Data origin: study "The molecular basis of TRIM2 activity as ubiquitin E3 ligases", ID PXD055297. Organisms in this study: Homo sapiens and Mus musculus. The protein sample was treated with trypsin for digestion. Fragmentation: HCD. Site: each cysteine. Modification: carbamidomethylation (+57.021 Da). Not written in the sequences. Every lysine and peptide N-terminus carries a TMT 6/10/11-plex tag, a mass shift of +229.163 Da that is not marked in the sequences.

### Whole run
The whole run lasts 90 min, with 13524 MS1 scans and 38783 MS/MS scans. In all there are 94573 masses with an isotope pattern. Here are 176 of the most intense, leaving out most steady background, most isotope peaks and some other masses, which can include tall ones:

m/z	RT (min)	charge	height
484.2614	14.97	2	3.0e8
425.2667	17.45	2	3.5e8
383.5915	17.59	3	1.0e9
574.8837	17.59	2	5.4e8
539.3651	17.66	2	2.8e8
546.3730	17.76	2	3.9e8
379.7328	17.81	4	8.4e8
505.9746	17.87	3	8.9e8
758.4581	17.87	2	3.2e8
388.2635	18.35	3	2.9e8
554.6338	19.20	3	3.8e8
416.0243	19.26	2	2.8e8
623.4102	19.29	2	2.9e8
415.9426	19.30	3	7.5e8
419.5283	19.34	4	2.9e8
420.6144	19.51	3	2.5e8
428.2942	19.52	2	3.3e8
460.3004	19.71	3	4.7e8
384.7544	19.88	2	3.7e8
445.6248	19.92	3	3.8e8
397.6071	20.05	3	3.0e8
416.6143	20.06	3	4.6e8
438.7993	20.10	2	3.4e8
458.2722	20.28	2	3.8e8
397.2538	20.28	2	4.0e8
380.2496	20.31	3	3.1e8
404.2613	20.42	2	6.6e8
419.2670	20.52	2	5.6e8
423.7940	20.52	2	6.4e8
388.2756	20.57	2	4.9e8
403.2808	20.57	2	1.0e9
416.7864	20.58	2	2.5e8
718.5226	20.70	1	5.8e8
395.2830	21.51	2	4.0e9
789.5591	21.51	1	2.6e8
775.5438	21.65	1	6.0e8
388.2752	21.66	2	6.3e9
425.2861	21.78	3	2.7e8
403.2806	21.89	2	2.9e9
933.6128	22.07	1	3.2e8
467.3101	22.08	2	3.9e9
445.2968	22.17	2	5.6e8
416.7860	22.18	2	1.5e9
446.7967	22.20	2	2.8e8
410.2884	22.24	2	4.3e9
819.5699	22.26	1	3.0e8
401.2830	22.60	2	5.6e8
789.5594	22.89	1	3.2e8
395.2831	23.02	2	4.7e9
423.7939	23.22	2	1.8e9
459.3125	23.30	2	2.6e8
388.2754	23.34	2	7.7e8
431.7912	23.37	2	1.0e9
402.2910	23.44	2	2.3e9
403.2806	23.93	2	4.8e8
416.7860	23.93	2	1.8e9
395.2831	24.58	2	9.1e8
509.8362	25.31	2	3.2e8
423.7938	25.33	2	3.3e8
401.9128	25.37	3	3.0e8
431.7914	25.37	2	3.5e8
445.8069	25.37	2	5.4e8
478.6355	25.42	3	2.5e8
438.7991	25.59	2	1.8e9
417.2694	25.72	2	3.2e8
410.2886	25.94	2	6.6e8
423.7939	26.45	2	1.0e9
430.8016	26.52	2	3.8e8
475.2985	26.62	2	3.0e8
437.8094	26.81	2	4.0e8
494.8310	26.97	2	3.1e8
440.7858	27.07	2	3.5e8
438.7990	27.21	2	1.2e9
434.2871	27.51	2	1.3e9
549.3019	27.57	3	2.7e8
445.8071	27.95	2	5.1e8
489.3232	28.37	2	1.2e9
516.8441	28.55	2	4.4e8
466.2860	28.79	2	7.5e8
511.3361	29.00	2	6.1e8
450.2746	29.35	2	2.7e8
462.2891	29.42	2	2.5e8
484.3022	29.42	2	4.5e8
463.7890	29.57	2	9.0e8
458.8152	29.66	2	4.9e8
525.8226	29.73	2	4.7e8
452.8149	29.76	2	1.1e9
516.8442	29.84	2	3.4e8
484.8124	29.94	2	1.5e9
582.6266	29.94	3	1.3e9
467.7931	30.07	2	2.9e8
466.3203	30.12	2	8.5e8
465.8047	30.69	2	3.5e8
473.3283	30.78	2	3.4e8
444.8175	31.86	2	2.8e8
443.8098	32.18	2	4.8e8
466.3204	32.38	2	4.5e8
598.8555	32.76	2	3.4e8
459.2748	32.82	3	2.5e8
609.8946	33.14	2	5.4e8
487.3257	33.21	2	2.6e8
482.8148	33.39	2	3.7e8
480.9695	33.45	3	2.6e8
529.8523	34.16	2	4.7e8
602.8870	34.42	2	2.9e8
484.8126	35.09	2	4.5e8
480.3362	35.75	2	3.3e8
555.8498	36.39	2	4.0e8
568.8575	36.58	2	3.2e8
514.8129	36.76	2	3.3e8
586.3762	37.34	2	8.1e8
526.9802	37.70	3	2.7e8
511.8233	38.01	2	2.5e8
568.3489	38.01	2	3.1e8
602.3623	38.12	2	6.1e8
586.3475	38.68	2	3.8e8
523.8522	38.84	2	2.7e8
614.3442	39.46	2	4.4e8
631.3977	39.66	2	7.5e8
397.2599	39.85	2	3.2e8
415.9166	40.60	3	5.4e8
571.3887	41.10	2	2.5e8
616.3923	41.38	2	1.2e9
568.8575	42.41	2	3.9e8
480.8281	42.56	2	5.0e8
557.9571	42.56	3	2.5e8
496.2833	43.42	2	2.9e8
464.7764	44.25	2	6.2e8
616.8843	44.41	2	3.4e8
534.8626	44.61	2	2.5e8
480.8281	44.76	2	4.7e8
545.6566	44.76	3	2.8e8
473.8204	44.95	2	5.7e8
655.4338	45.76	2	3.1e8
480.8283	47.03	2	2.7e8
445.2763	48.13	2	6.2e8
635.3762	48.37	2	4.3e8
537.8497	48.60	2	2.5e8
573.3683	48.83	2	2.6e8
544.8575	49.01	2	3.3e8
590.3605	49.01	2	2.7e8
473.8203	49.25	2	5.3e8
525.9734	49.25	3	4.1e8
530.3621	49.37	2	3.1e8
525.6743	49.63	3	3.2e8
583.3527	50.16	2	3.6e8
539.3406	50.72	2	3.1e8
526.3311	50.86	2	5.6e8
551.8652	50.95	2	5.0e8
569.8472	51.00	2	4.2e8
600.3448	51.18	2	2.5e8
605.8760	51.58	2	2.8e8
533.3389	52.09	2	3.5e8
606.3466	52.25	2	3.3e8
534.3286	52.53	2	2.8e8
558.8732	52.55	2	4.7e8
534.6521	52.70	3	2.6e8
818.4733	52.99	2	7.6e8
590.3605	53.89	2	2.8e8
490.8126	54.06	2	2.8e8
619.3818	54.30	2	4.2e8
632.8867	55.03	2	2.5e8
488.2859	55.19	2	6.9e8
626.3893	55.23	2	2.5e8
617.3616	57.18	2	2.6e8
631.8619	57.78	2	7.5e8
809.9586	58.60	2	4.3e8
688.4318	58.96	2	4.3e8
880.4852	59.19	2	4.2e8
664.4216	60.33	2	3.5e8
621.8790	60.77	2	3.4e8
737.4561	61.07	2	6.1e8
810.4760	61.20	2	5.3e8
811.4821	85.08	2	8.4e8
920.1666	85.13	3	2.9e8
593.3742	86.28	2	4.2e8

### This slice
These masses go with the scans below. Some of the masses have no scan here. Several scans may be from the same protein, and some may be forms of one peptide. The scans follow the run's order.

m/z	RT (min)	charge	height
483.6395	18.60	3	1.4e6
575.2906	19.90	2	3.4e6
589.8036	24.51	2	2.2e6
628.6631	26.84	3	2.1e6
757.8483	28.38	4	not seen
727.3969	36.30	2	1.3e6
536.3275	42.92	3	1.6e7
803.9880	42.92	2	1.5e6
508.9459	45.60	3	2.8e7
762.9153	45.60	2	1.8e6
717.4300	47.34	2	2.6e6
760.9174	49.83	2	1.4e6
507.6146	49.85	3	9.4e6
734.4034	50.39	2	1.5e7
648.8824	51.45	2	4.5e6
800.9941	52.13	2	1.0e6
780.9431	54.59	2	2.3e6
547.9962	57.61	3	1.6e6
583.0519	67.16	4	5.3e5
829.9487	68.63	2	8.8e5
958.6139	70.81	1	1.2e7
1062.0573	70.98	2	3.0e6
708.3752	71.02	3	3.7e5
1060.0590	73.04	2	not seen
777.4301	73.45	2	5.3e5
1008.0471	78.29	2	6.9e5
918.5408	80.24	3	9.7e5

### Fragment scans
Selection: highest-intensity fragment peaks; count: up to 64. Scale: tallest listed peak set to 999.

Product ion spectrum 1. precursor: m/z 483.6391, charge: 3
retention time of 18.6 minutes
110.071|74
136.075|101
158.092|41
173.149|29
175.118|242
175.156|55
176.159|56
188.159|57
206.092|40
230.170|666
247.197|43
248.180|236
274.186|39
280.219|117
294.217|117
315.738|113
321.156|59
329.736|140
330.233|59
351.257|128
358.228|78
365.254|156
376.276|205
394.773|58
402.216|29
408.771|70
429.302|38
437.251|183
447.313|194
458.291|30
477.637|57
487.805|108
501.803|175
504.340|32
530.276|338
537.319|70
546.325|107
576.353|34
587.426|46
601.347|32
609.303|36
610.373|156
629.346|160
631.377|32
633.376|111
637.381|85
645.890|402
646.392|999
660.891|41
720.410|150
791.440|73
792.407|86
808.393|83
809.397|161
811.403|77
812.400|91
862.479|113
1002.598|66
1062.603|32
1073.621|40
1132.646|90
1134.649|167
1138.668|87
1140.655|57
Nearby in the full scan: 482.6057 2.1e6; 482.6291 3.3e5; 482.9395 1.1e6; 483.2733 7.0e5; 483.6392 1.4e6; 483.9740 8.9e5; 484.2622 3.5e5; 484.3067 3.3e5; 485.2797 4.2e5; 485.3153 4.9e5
Candidates, best first:
* KAASGEAK [0.90]
Interpreted peaks: 230.170: cleaved tag, 294.217: b1(2+), 329.736: b2(2+), 365.254: b3(2+), 376.276: y1, 408.771: b4(2+), 429.302: y2-H2O, 447.313: y2, 477.637: p-H2O(3+), 501.803: b6(2+), 537.319: b7(2+), 576.353: y3, 587.426: b1, 633.376: y4, 720.410: y5, 791.440: y6, 862.479: y7, 1002.598: b6

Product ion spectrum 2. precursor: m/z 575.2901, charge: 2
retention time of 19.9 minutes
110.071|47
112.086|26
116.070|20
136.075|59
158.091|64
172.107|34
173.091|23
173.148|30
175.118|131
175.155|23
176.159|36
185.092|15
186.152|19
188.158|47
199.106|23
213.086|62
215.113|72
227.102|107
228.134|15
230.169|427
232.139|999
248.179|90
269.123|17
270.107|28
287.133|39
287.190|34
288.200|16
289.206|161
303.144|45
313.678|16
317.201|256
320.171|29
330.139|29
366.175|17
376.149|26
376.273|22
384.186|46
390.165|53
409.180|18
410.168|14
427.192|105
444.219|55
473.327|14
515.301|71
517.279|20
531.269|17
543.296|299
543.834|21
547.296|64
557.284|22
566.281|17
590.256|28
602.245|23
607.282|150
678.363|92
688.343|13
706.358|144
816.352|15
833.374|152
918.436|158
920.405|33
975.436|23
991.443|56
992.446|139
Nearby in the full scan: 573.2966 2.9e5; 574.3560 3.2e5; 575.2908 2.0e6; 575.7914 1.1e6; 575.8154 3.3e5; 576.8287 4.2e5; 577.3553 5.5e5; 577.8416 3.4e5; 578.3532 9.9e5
Candidates, best first:
* SPEYPDGR [0.99]
From: Acetyl-CoA carboxylase 1 (Acaca, Q5SWU9)
Interpreted peaks: 112.086: immonium R-NH3, 136.075: immonium Y, 158.091: y1-NH3, 175.118: y1, 185.092: PD-CO internal, 199.106: PE-CO internal, 213.086: PD internal, 215.113: y2-NH3, 227.102: PE internal, 230.169: cleaved tag, 232.139: y2, 270.107: PDG internal, 289.206: a1, 317.201: b1, 330.139: y3-NH3, 376.149: YPD internal, 390.165: PEY internal, 427.192: y4-NH3, 444.219: y4, 515.301: a3, 543.296: b3, 566.281: p-H2O(2+), 590.256: y5-NH3, 602.245: PEYPD internal, 607.282: y5, 678.363: a4, 688.343: b4-H2O, 706.358: b4, 816.352: y7-NH3, 833.374: y7, 918.436: b6

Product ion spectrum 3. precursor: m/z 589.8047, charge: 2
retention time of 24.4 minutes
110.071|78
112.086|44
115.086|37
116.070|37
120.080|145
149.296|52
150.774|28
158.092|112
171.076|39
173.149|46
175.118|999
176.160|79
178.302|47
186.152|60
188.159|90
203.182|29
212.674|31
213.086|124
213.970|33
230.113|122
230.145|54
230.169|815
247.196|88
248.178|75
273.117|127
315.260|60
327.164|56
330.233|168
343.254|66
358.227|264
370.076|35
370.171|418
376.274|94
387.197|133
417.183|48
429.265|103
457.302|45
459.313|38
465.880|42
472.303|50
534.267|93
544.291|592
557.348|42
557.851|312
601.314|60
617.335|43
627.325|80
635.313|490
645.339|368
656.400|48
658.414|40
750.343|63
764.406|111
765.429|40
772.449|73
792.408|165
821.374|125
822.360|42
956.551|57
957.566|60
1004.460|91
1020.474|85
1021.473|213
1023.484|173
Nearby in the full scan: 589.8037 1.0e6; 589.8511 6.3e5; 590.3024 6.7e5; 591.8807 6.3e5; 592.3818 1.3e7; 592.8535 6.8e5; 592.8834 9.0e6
Candidates, best first:
* QADTFPDR [0.99]
From: Methylcrotonoyl-CoA carboxylase beta chain, mitochondrial (Mccc2, Q3ULD5)
Interpreted peaks: 112.086: immonium R-NH3, 120.080: immonium F, 158.092: y1-NH3, 175.118: y1, 213.086: PD internal, 230.169: cleaved tag, 273.117: y2-NH3, 330.233: a1, 358.227: b1, 370.171: y3-NH3, 387.197: y3, 429.265: b2, 534.267: y4, 544.291: b3, 627.325: b4-H2O, 635.313: y5, 645.339: b4, 750.343: y6, 792.408: b5, 821.374: y7

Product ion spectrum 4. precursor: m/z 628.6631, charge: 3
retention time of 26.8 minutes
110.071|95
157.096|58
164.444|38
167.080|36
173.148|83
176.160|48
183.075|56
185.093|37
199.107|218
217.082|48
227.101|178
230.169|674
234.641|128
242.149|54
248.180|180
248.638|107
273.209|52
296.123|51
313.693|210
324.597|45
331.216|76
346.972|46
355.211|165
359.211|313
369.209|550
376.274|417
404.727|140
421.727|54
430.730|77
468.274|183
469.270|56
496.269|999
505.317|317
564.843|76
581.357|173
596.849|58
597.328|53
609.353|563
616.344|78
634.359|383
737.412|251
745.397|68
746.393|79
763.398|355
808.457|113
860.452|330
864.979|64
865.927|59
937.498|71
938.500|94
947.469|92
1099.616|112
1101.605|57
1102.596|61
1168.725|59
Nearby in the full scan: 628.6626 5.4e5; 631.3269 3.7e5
Candidates, best first:
* EHLQAESPEEEK [0.99]
From: Kinesin-like protein KIF21B (Kif21b, Q9QXL1)
Interpreted peaks: 110.071: immonium H, 157.096: SP-CO internal, 167.080: SP-H2O internal, 185.093: SP internal, 199.107: PE-CO internal, 217.082: ES internal, 227.101: PE internal, 230.169: cleaved tag, 242.149: LQ internal, 248.638: b2(2+), 331.216: a1, 359.211: b1, 369.209: b4(2+), 376.274: y1, 404.727: b5(2+), 421.727: y5-H2O(2+), 430.730: y5(2+), 468.274: a2, 496.269: b2, 505.317: y2, 581.357: a3, 609.353: b3, 616.344: y3-H2O, 634.359: y3, 737.412: b4, 763.398: y4, 860.452: y5, 937.498: b6

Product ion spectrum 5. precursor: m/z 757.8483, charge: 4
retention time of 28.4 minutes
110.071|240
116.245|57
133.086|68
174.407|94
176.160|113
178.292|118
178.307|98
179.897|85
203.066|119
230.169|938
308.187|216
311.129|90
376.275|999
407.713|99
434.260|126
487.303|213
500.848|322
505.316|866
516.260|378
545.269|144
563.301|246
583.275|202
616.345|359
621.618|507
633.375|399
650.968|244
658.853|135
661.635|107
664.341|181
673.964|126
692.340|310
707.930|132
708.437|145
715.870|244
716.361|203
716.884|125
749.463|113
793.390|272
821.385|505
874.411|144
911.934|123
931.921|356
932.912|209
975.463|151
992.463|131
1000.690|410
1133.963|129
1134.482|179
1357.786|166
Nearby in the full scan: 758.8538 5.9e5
Candidates, best first:
* GFEEEHKDSDDDSSDDEQEK [0.99]
From: Splicing factor 3B subunit 2 (Sf3b2, Q3UJB0)
Interpreted peaks: 110.071: immonium H, 203.066: DS internal, 230.169: cleaved tag, 308.187: y3-H2O(2+), 376.275: y1, 434.260: b2, 487.303: y2-H2O, 505.316: y2, 563.301: b3, 583.275: b11(3+), 616.345: y3-NH3, 621.618: b12(3+), 633.375: y3, 692.340: b4, 715.870: b8(2+), 793.390: a5, 821.385: b5, 874.411: b11(2+), 931.921: b12(2+), 992.463: y6

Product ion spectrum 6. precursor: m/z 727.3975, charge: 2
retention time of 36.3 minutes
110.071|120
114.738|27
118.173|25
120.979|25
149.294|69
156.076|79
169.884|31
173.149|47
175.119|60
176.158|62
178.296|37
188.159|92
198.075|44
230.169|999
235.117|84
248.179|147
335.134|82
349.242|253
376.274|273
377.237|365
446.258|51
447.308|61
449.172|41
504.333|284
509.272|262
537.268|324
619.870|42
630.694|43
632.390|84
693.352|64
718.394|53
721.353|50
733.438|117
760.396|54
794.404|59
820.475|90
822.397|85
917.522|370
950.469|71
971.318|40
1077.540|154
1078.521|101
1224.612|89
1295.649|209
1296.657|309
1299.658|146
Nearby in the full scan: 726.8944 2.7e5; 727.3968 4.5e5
Candidates, best first:
* FCPSTQGAK [0.99]
From: F-box only protein 30 (Fbxo30, Q8BJL1)
Interpreted peaks: 230.169: cleaved tag, 349.242: a1, 376.274: y1, 377.237: b1, 447.308: y2, 504.333: y3, 509.272: a2, 537.268: b2, 632.390: y4, 693.352: a4, 718.394: p-H2O(2+), 721.353: b4, 733.438: y5, 794.404: a5, 820.475: y6, 822.397: b5, 917.522: y7, 950.469: b6, 1077.540: y8, 1078.521: b8

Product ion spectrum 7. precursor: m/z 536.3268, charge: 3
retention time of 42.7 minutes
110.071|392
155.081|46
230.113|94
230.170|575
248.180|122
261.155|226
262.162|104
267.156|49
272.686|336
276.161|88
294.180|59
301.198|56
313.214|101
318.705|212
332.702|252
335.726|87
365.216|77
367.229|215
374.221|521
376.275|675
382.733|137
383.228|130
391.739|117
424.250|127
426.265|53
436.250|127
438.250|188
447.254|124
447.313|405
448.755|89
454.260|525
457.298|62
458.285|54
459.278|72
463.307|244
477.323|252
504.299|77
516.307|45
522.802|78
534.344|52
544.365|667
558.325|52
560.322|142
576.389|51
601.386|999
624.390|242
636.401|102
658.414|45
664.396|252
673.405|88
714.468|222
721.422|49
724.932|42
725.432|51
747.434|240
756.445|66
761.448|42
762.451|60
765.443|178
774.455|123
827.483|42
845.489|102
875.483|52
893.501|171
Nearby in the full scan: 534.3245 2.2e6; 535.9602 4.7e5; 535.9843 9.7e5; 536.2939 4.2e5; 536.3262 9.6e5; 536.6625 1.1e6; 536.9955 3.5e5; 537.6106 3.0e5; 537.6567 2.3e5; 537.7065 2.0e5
Candidates, best first:
* HSPLTQLGPAK [0.99]
From: Small ribosomal subunit protein bS1m (Mrps28, Q9CY16)
Interpreted peaks: 110.071: immonium H, 155.081: GP internal, 230.113: TQ internal, 230.170: cleaved tag, 267.156: b3-H2O(2+), 272.686: y3(2+), 276.161: b3(2+), 301.198: y4(2+), 332.702: b4(2+), 367.229: b1, 374.221: b5-H2O(2+), 376.275: y1, 383.228: b5(2+), 426.265: a2, 436.250: b2-H2O, 438.250: b6-H2O(2+), 447.254: b6(2+), 447.313: y2, 454.260: b2, 544.365: y3, 601.386: y4, 636.401: a4, 664.396: b4, 714.468: y5, 747.434: b5-H2O, 765.443: b5, 893.501: b6

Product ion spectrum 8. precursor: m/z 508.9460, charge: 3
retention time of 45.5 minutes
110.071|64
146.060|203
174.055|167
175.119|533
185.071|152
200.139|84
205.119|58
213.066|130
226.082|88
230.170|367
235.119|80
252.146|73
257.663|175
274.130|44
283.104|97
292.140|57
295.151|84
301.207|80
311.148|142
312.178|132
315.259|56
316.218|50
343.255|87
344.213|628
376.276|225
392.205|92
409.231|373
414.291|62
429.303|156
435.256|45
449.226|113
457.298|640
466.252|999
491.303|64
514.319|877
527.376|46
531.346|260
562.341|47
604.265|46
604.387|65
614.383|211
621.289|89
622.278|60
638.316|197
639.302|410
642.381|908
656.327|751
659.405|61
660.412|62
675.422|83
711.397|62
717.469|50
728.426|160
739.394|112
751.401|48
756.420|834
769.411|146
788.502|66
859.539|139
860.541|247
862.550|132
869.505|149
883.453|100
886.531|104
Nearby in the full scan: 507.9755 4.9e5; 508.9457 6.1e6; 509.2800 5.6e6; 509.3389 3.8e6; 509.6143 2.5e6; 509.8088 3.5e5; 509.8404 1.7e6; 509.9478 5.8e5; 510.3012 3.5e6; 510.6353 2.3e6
Candidates, best first:
* NLGQNLW[Trp->Kynurenin]GPHR [0.90]
From: Protein RCC2 (Rcc2, Q8BK67)
Interpreted peaks: 110.071: immonium H, 175.119: y1, 205.119: y3(2+), 230.170: cleaved tag, 235.119: PH internal, 292.140: GPH internal, 295.151: y2-NH3, 312.178: y2, 316.218: a1, 344.213: b1, 392.205: y3-NH3, 409.231: y3, 429.303: a2, 449.226: y4-NH3, 457.298: b2, 466.252: y4, 514.319: b3, 614.383: a4, 639.302: y5-NH3, 642.381: b4, 656.327: y5, 728.426: a5, 739.394: b5-NH3, 756.420: b5, 769.411: y6, 869.505: b6, 883.453: y7

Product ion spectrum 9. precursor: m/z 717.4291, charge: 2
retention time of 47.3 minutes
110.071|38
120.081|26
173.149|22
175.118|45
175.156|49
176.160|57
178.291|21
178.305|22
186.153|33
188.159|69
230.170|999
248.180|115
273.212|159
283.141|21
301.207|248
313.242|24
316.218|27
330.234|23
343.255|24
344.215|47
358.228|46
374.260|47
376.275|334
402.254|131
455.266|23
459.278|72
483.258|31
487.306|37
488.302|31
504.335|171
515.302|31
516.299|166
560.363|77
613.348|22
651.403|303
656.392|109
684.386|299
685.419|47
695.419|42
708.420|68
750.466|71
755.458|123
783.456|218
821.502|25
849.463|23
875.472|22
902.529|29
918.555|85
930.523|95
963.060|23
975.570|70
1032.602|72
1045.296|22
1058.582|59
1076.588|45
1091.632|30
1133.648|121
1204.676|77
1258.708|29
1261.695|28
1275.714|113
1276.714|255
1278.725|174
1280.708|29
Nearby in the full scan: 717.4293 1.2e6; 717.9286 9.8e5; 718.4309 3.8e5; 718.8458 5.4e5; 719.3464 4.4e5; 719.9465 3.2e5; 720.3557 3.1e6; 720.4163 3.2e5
Candidates, best first:
* ATGGPAVFQK [0.99]
From: Serine/threonine-protein kinase BRSK2 (Brsk2, Q69Z98)
Interpreted peaks: 120.081: immonium F, 230.170: cleaved tag, 273.212: a1, 283.141: GGPA internal, 301.207: b1, 374.260: a2, 376.275: y1, 402.254: b2, 459.278: b3, 487.306: y2-NH3, 488.302: a4, 504.335: y2, 516.299: b4, 613.348: b5, 651.403: y3, 656.392: a6, 684.386: b6, 708.420: p-H2O(2+), 750.466: y4, 755.458: a7, 783.456: b7, 821.502: y5, 902.529: a8, 918.555: y6, 930.523: b8, 1032.602: y8, 1058.582: b9, 1133.648: y9

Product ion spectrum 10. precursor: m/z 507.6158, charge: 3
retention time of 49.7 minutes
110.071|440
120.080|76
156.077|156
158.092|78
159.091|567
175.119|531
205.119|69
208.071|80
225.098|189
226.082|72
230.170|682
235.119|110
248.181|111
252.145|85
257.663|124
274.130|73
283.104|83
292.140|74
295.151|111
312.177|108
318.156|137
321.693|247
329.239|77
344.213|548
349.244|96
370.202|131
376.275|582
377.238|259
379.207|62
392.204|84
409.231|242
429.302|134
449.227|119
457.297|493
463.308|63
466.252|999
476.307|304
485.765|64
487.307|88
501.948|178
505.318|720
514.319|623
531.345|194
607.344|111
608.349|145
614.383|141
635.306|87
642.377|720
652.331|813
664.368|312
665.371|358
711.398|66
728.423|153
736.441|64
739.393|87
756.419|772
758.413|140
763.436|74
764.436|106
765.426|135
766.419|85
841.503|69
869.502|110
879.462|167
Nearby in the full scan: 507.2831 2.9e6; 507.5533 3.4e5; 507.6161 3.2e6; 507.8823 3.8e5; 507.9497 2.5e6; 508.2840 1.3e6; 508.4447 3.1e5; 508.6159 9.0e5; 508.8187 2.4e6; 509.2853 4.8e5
Against scan 8, this peptide measures about 3.99 Da lighter. The peaks in common include scan 8's b4, b5, b6, y1, y2, y3, y3(2+) and y4. Shifted by that mass: scan 8's y5 to 652.331, y7 to 879.462.
Candidates, best first:
* NLGQNLWGPHR [0.99]
From: Protein RCC2 (Rcc2, Q8BK67)
Interpreted peaks: 110.071: immonium H, 158.092: y1-NH3, 159.091: immonium W, 175.119: y1, 205.119: y3(2+), 230.170: cleaved tag, 235.119: PH internal, 292.140: GPH internal, 295.151: y2-NH3, 312.177: y2, 318.156: y5-NH3(2+), 344.213: b1, 392.204: y3-NH3, 409.231: y3, 429.302: a2, 449.227: y4-NH3, 457.297: b2, 466.252: y4, 514.319: b3, 614.383: a4, 635.306: y5-NH3, 642.377: b4, 652.331: y5, 728.423: a5, 739.393: b5-NH3, 756.419: b5, 841.503: a6, 869.502: b6, 879.462: y7

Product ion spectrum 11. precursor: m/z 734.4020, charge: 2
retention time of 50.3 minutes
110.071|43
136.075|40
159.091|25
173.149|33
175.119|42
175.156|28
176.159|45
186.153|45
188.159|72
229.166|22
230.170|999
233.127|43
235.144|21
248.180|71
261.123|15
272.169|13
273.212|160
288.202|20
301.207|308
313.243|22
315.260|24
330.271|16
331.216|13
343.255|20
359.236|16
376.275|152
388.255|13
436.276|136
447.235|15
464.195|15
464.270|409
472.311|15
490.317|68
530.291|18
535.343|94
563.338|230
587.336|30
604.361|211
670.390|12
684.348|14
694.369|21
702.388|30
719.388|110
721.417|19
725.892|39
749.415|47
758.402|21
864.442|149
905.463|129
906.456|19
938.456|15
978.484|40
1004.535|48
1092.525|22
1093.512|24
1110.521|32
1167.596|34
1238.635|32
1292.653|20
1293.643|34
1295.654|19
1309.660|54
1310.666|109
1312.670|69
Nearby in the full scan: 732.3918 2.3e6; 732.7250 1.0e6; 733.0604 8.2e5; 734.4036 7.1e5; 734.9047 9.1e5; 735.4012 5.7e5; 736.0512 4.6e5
Candidates, best first:
* AYVWDNNK [0.99]
From: Acetyl-CoA carboxylase 1 (Acaca, Q5SWU9)
Interpreted peaks: 136.075: immonium Y, 159.091: immonium W, 230.170: cleaved tag, 273.212: a1, 301.207: b1, 376.275: y1, 436.276: a2, 464.270: b2, 472.311: y2-H2O, 490.317: y2, 535.343: a3, 563.338: b3, 587.336: y3-NH3, 604.361: y3, 719.388: y4, 721.417: a4, 725.892: p-NH3(2+), 749.415: b4, 864.442: b5, 905.463: y5, 978.484: b6, 1004.535: y6, 1092.525: b7, 1167.596: y7

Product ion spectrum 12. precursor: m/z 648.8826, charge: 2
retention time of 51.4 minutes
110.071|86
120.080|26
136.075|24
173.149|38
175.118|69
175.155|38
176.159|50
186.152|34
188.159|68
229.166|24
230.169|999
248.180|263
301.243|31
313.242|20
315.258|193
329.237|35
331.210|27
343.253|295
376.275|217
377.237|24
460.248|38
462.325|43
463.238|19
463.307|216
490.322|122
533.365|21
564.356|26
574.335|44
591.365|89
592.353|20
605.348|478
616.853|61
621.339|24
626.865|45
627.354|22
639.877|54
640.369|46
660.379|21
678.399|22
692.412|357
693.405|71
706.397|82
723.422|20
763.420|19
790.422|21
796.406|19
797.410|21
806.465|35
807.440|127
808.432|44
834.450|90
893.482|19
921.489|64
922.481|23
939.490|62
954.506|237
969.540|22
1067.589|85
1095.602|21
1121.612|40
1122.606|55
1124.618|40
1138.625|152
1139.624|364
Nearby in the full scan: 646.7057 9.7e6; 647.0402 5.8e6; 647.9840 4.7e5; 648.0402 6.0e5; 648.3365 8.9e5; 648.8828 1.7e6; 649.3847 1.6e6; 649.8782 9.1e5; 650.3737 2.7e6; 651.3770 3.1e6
Candidates, best first:
* LFDTQSK [0.99]
From: WD repeat domain phosphoinositide-interacting protein 4 (Wdr45, Q91VM3)
Interpreted peaks: 120.080: immonium F, 230.169: cleaved tag, 315.258: a1, 343.253: b1, 376.275: y1, 462.325: a2, 463.307: y2, 490.322: b2, 574.335: y3-NH3, 591.365: y3, 605.348: b3, 639.877: p-H2O(2+), 640.369: p-NH3(2+), 678.399: a4, 692.412: y4, 706.397: b4, 807.440: y5, 834.450: b5, 921.489: b6, 954.506: y6

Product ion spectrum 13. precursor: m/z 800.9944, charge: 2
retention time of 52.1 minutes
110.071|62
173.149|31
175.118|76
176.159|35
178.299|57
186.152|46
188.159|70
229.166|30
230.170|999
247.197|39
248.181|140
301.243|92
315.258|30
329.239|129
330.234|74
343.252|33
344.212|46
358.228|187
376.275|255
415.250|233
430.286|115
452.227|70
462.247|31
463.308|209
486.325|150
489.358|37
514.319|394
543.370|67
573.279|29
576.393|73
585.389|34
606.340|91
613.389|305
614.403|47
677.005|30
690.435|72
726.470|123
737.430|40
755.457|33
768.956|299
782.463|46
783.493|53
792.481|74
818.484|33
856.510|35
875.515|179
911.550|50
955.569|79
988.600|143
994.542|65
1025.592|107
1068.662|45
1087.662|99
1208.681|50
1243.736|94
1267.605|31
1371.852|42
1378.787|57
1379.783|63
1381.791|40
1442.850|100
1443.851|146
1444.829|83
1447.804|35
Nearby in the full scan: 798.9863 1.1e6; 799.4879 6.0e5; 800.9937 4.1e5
Candidates, best first:
* QGVVLGQNLSK [0.99]
From: BTB/POZ domain-containing protein 3 (Btbd3, P58545)
Interpreted peaks: 230.170: cleaved tag, 330.234: a1, 358.228: b1, 376.275: y1, 415.250: b2, 463.308: y2, 486.325: a3, 514.319: b3, 576.393: y3, 585.389: a4, 613.389: b4, 690.435: y4, 726.470: b5, 783.493: b6, 792.481: p-NH3(2+), 875.515: y6, 911.550: b7, 988.600: y7, 1025.592: b8, 1087.662: y8, 1208.681: b10-NH3

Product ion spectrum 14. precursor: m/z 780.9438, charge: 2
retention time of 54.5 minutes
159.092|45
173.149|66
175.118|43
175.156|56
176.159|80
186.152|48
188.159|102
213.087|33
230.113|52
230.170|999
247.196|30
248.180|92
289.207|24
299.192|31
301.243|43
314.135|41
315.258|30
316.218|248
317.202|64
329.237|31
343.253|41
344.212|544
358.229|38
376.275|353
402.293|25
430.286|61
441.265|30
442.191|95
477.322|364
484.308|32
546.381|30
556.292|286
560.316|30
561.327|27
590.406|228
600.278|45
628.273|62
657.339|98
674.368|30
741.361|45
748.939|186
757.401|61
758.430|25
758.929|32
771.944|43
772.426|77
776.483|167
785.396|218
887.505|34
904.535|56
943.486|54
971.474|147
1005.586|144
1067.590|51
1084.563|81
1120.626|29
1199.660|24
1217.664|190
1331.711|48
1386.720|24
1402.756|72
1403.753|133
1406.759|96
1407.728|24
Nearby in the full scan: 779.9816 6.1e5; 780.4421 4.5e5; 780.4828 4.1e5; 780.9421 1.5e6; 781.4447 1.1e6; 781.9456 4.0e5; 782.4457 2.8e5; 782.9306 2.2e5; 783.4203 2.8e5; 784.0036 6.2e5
Candidates, best first:
* NPDTQWITK [0.99]
From: Large ribosomal subunit protein eL15 (Rpl15, Q9CZM2)
Interpreted peaks: 159.092: immonium W, 213.087: PD internal, 230.113: TQ internal, 230.170: cleaved tag, 314.135: PDT internal, 316.218: a1, 344.212: b1, 376.275: y1, 441.265: b2, 442.191: PDTQ internal, 477.322: y2, 556.292: b3, 590.406: y3, 628.273: PDTQW internal, 657.339: b4, 757.401: a5, 772.426: p-NH3(2+), 776.483: y4, 785.396: b5, 904.535: y5, 943.486: a6, 971.474: b6, 1005.586: y6, 1084.563: b7, 1120.626: y7, 1199.660: y8-H2O, 1217.664: y8

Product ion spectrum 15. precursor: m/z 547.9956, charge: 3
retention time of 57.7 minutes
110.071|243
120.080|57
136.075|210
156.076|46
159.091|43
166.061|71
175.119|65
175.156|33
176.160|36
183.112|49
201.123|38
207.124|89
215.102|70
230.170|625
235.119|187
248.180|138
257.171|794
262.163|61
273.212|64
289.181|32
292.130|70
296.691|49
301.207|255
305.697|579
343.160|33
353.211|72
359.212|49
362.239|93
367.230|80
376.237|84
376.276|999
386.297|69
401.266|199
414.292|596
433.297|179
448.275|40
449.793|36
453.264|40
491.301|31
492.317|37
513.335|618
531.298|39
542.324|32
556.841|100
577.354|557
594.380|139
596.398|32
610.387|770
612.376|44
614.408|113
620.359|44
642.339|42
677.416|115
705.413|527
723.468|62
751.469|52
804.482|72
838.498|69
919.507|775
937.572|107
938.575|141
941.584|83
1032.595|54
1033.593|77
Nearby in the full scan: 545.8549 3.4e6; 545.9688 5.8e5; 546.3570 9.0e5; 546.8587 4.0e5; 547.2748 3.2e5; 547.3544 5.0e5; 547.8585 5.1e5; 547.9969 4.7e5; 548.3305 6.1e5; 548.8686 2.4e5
Candidates, best first:
* AIYQVDLPHK [0.99]
From: Pleckstrin homology domain-containing family M member 2 (Plekhm2, Q80TQ5)
Interpreted peaks: 110.071: immonium H, 136.075: immonium Y, 207.124: PH-CO internal, 215.102: VD internal, 230.170: cleaved tag, 235.119: PH internal, 257.171: y2(2+), 273.212: a1, 292.130: YQ internal, 301.207: b1, 305.697: y3(2+), 343.160: QVD internal, 362.239: y4(2+), 376.276: y1, 386.297: a2, 414.292: b2, 513.335: y2, 542.324: p-NH3(3+), 577.354: b3, 610.387: y3, 677.416: a4, 705.413: b4, 723.468: y4, 804.482: b5, 838.498: y5, 919.507: b6, 937.572: y6, 1032.595: b7

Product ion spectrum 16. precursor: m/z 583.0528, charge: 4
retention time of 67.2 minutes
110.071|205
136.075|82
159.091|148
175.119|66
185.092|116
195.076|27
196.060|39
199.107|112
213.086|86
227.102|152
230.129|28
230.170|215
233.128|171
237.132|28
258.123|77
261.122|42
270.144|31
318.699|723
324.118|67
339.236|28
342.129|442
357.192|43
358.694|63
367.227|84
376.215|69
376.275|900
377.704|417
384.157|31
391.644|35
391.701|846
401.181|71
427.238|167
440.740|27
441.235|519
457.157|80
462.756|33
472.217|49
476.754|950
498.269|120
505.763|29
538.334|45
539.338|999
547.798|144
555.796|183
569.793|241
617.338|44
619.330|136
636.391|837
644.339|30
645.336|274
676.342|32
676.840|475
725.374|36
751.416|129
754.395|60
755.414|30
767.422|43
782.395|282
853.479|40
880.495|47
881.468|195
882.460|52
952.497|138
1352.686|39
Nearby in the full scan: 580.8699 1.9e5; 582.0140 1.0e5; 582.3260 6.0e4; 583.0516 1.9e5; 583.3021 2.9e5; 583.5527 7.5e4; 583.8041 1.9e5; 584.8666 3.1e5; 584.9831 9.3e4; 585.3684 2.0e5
Candidates, best first:
* HMFHVAWVDPEDPYK [0.99]
From: Acetyl-CoA carboxylase 1 (Acaca, Q5SWU9)
Interpreted peaks: 110.071: immonium H, 136.075: immonium Y, 159.091: immonium W, 185.092: DP-CO internal, 199.107: PE-CO internal, 213.086: DP internal, 227.102: PE internal, 230.129: AW-CO internal, 230.170: cleaved tag, 233.128: PY-CO internal, 237.132: HV internal, 258.123: AW internal, 261.122: PY internal, 318.699: y3(2+), 324.118: DPE-H2O internal, 339.236: a1, 342.129: DPE internal, 357.192: VAW internal, 367.227: b1, 376.215: y4(2+), 376.275: y1, 391.701: b4(2+), 401.181: WVD internal, 441.235: b5(2+), 457.157: DPED internal, 472.217: AWVD internal, 476.754: b6(2+), 498.269: b2, 539.338: y2, 569.793: b7(2+), 617.338: a3, 619.330: b8(2+), 636.391: y3, 645.336: b3, 676.840: b9(2+), 725.374: b10(2+), 751.416: y4, 754.395: a4, 782.395: b4, 881.468: b5, 952.497: b6, 1352.686: b9

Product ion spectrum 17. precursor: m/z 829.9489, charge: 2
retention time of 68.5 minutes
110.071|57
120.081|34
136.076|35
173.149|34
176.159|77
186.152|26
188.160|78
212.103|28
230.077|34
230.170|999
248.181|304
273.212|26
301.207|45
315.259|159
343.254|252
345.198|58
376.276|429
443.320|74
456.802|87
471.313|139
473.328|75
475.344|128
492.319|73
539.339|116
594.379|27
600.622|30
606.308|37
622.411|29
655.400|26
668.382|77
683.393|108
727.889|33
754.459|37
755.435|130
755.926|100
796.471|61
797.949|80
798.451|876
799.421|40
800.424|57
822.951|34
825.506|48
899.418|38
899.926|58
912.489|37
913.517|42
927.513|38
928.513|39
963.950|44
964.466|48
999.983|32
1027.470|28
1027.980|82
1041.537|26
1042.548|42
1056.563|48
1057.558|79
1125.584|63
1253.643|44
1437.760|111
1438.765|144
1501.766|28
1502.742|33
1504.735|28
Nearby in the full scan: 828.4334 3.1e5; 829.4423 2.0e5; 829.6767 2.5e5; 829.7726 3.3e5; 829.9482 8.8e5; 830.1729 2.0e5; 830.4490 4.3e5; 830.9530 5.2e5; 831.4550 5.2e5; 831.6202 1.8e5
Candidates, best first:
* LQM[Oxidation]ELMEYK [0.90]
* LQMELM[Oxidation]EYK [0.05]
These differ only in where the modification sits.
From: Kinesin-like protein KIF21B (Kif21b, Q9QXL1) (or a close relative)
Interpreted peaks (first sequence): 136.076: immonium Y, 230.170: cleaved tag, 315.259: a1, 343.254: b1, 376.276: y1, 443.320: a2, 471.313: b2, 539.339: y2, 668.382: y3, 683.393: b4-CH4SO, 797.949: p-CH4SO(2+), 799.421: y4, 927.513: b6-CH4SO, 928.513: b6-CH4SO+i, 1056.563: b7-CH4SO

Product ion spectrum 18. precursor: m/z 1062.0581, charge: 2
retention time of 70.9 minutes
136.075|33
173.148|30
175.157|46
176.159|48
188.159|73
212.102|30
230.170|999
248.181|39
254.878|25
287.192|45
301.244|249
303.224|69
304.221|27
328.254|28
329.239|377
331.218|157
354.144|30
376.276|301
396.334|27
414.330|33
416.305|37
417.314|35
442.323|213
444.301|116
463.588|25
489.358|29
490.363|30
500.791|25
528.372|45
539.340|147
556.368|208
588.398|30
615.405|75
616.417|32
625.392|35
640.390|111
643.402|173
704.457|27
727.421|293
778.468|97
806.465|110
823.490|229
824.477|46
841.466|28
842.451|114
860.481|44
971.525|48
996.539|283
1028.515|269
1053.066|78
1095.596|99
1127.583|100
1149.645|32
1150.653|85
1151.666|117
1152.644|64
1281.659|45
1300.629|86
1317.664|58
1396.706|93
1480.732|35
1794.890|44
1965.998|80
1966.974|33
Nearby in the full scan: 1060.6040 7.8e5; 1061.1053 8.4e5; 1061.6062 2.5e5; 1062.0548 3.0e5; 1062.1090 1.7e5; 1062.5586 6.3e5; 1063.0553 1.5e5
Candidates, best first:
* VLNSYW[Trp->Kynurenin]VGEDSTYK [0.90]
From: Large ribosomal subunit protein eL15 (Rpl15, Q9CZM2)
Interpreted peaks: 136.075: immonium Y, 230.170: cleaved tag, 301.244: a1, 329.239: b1, 354.144: YW[Trp->Kynurenin] internal, 376.276: y1, 414.330: a2, 442.323: b2, 528.372: a3, 539.340: y2, 556.368: b3, 615.405: a4, 625.392: b4-H2O, 640.390: y3, 643.402: b4, 727.421: y4, 778.468: a5, 806.465: b5, 842.451: y5, 996.539: b6, 1028.515: y7, 1053.066: p-H2O(2+), 1095.596: b7, 1127.583: y8, 1152.644: b8, 1281.659: b9, 1300.629: y9-NH3, 1317.664: y9, 1396.706: b10, 1480.732: y10, 1794.890: y13

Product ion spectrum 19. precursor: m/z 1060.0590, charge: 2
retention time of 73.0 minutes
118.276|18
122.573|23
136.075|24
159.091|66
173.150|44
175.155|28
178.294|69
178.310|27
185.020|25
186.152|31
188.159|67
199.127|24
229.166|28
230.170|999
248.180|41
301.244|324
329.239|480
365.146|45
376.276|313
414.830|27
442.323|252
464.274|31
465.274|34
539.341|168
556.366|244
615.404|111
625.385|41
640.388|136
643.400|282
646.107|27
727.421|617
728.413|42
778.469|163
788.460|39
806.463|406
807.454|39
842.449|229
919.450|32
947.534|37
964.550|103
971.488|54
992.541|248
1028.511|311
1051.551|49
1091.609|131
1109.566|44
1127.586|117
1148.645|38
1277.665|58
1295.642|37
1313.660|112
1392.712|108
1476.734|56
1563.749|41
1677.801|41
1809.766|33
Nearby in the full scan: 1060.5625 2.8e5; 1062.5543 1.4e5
Against scan 18, this peptide measures about 4.00 Da lighter. The peaks in common include that scan's b5, y1, y2, y3, y4, y5, y7 and y8. Moved by the same mass: that scan's b6 to 992.541, b7 to 1091.609, b8 to 1148.645, b9 to 1277.665, b10 to 1392.712.
Candidates, best first:
* VLNSYWVGEDSTYK [0.99]
From: Large ribosomal subunit protein eL15 (Rpl15, Q9CZM2)
Interpreted peaks: 136.075: immonium Y, 159.091: immonium W, 230.170: cleaved tag, 301.244: a1, 329.239: b1, 365.146: NSY internal, 376.276: y1, 442.323: b2, 539.341: y2, 556.366: b3, 615.404: a4, 625.385: b4-H2O, 640.388: y3, 643.400: b4, 727.421: y4, 778.469: a5, 788.460: b5-H2O, 806.463: b5, 842.449: y5, 964.550: a6, 971.488: y6, 992.541: b6, 1028.511: y7, 1051.551: p-NH3(2+), 1091.609: b7, 1109.566: y8-H2O, 1127.586: y8, 1148.645: b8, 1277.665: b9, 1295.642: y9-H2O, 1313.660: y9, 1392.712: b10, 1476.734: y10, 1563.749: y11, 1677.801: y12

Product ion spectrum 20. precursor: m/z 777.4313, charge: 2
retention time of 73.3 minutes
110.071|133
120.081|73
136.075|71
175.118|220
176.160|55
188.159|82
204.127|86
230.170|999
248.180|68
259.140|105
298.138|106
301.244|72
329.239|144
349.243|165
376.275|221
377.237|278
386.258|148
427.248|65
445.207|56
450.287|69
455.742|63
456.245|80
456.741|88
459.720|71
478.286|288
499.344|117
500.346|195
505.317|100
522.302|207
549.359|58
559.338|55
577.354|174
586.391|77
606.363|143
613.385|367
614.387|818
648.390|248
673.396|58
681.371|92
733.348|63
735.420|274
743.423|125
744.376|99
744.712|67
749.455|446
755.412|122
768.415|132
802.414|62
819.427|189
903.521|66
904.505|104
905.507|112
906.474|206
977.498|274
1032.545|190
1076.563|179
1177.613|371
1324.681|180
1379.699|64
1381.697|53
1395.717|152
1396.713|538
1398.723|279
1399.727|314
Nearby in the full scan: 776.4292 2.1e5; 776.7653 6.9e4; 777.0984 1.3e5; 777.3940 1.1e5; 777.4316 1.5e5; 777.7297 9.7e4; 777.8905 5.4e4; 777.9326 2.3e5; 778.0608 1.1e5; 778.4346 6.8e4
Candidates, best first:
* FTVASPAEFVTR [0.99]
From: Acetyl-CoA carboxylase 1 (Acaca, Q5SWU9) (or a close relative)
Interpreted peaks: 120.081: immonium F, 175.118: y1, 230.170: cleaved tag, 259.140: y2-NH3, 298.138: PAE internal, 349.243: a1, 377.237: b1, 445.207: PAEF internal, 450.287: a2, 478.286: b2, 522.302: y4, 549.359: a3, 559.338: b3-H2O, 577.354: b3, 648.390: b4, 735.420: b5, 768.415: p-H2O(2+), 802.414: y7-NH3, 819.427: y7, 903.521: b7, 906.474: y8, 977.498: y9, 1032.545: b8, 1076.563: y10, 1177.613: y11

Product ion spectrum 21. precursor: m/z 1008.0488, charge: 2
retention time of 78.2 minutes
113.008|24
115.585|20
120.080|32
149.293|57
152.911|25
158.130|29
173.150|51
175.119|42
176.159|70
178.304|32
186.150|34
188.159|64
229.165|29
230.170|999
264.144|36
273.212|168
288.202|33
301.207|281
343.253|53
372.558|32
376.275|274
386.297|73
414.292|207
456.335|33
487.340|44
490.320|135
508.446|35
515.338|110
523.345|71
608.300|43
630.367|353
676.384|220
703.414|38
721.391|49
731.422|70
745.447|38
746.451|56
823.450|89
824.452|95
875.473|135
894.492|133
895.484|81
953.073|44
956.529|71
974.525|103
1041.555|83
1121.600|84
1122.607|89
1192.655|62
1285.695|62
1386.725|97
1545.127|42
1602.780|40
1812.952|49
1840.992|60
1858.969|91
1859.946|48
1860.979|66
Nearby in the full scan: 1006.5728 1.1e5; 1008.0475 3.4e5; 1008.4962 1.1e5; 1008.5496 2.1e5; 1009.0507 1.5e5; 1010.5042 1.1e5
Candidates, best first:
* ALTDTGSVFAFGENK [0.99]
From: Protein RCC2 (Rcc2, Q8BK67)
Interpreted peaks: 120.080: immonium F, 230.170: cleaved tag, 273.212: a1, 301.207: b1, 376.275: y1, 386.297: a2, 414.292: b2, 487.340: a3, 490.320: y2, 515.338: b3, 630.367: b4, 676.384: y4, 731.422: b5, 823.450: y5, 875.473: b7, 894.492: y6, 956.529: b8-H2O, 974.525: b8, 1041.555: y7, 1121.600: b9, 1122.607: y8-H2O, 1192.655: b10

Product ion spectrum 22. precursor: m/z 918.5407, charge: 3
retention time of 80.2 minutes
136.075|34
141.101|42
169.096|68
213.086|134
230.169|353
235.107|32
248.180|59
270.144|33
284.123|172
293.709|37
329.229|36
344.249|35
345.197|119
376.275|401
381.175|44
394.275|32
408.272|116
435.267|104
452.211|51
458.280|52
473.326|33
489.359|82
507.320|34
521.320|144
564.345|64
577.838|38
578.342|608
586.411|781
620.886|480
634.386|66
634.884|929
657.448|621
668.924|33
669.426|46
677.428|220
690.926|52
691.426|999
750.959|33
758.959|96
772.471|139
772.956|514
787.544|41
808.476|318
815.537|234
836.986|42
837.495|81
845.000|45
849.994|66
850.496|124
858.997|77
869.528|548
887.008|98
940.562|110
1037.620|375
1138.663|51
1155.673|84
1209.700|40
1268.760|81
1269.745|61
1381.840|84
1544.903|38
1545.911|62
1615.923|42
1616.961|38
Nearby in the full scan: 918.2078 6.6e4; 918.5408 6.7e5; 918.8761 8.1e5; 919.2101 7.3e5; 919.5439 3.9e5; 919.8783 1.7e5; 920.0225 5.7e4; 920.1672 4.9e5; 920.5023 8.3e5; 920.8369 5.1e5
Candidates, best first:
* DLKPENLLYATPAPDAPLK [0.99]
From: Calcium/calmodulin-dependent protein kinase type IV (Camk4, P08414)
Interpreted peaks: 136.075: immonium Y, 141.101: PA-CO internal, 169.096: PA internal, 213.086: PD internal, 230.169: cleaved tag, 235.107: YA internal, 270.144: ATP internal, 284.123: APD internal, 293.709: y3(2+), 329.229: y4(2+), 345.197: b1, 376.275: y1, 381.175: PAPD internal, 408.272: b3(2+), 435.267: y6(2+), 452.211: PAPDA internal, 458.280: b2, 489.359: y2, 521.320: b5(2+), 578.342: b6(2+), 586.411: y3, 634.884: b7(2+), 657.448: y4, 691.426: b8(2+), 772.471: y5, 772.956: b9(2+), 787.544: a3, 808.476: b10(2+), 815.537: b3, 849.994: b11-H2O(2+), 850.496: b11-H2O(2+)+i, 858.997: b11(2+), 869.528: y6, 940.562: y7, 1037.620: y8, 1138.663: y9, 1155.673: b6, 1209.700: y10, 1268.760: b7, 1381.840: b8, 1544.903: b9, 1545.911: b9+i

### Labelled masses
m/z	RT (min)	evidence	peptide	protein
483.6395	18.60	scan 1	KAASGEAK	-
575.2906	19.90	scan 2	SPEYPDGR	Acaca
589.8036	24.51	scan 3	QADTFPDR	Mccc2
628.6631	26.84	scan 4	EHLQAESPEEEK	Kif21b
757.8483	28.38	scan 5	GFEEEHKDSDDDSSDDEQEK	Sf3b2
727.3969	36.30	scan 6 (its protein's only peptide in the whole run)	FCPSTQGAK	Fbxo30 (rests on one peptide)
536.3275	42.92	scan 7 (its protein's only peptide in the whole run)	HSPLTQLGPAK	Mrps28 (rests on one peptide)
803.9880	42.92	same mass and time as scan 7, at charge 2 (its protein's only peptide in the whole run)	HSPLTQLGPAK	Mrps28 (rests on one peptide)
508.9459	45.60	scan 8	NLGQNLW[Trp->Kynurenin]GPHR	Rcc2
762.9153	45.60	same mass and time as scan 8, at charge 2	NLGQNLW[Trp->Kynurenin]GPHR	Rcc2
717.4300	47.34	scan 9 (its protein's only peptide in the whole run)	ATGGPAVFQK	Brsk2 (rests on one peptide)
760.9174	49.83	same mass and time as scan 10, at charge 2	NLGQNLWGPHR	Rcc2
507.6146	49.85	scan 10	NLGQNLWGPHR	Rcc2
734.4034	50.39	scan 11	AYVWDNNK	Acaca
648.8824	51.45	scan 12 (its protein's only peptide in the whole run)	LFDTQSK	Wdr45 (rests on one peptide)
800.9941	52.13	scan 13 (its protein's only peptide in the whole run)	QGVVLGQNLSK	Btbd3 (rests on one peptide)
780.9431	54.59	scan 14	NPDTQWITK	Rpl15
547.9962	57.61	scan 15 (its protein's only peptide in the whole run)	AIYQVDLPHK	Plekhm2 (rests on one peptide)
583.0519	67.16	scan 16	HMFHVAWVDPEDPYK	Acaca
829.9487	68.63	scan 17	LQM[Oxidation]ELMEYK (site uncertain)	Kif21b (or a close relative)
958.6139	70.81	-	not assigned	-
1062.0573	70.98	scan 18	VLNSYW[Trp->Kynurenin]VGEDSTYK	Rpl15
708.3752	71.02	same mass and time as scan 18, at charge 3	VLNSYW[Trp->Kynurenin]VGEDSTYK	Rpl15
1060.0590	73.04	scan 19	VLNSYWVGEDSTYK	Rpl15
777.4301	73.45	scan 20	FTVASPAEFVTR	Acaca (or a close relative)
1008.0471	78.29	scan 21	ALTDTGSVFAFGENK	Rcc2
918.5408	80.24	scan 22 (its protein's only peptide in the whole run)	DLKPENLLYATPAPDAPLK	Camk4 (rests on one peptide)

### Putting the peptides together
- Scans 2, 11, 16 and 20: 4 peptides of Acetyl-CoA carboxylase 1 (Acaca, Q5SWU9). These scans cover residues 99-110, 1667-1674, 1731-1745 and 2260-2267 of its 2345 residues. 1 of the peptides could also come from a close relative.
- Scans 4 and 17: 2 peptides of Kinesin-like protein KIF21B (Kif21b, Q9QXL1). These scans cover residues 396-404 and 963-974 of its 1668 residues. 1 of the peptides could also come from a close relative.
- Scans 8, 10 and 21: 2 peptides of Protein RCC2 (Rcc2, Q8BK67). These scans cover residues 129-139 and 214-228 of its 520 residues.
- Scans 14, 18 and 19: 2 peptides of Large ribosomal subunit protein eL15 (Rpl15, Q9CZM2). These scans cover residues 115-128 and 145-153 of its 204 residues.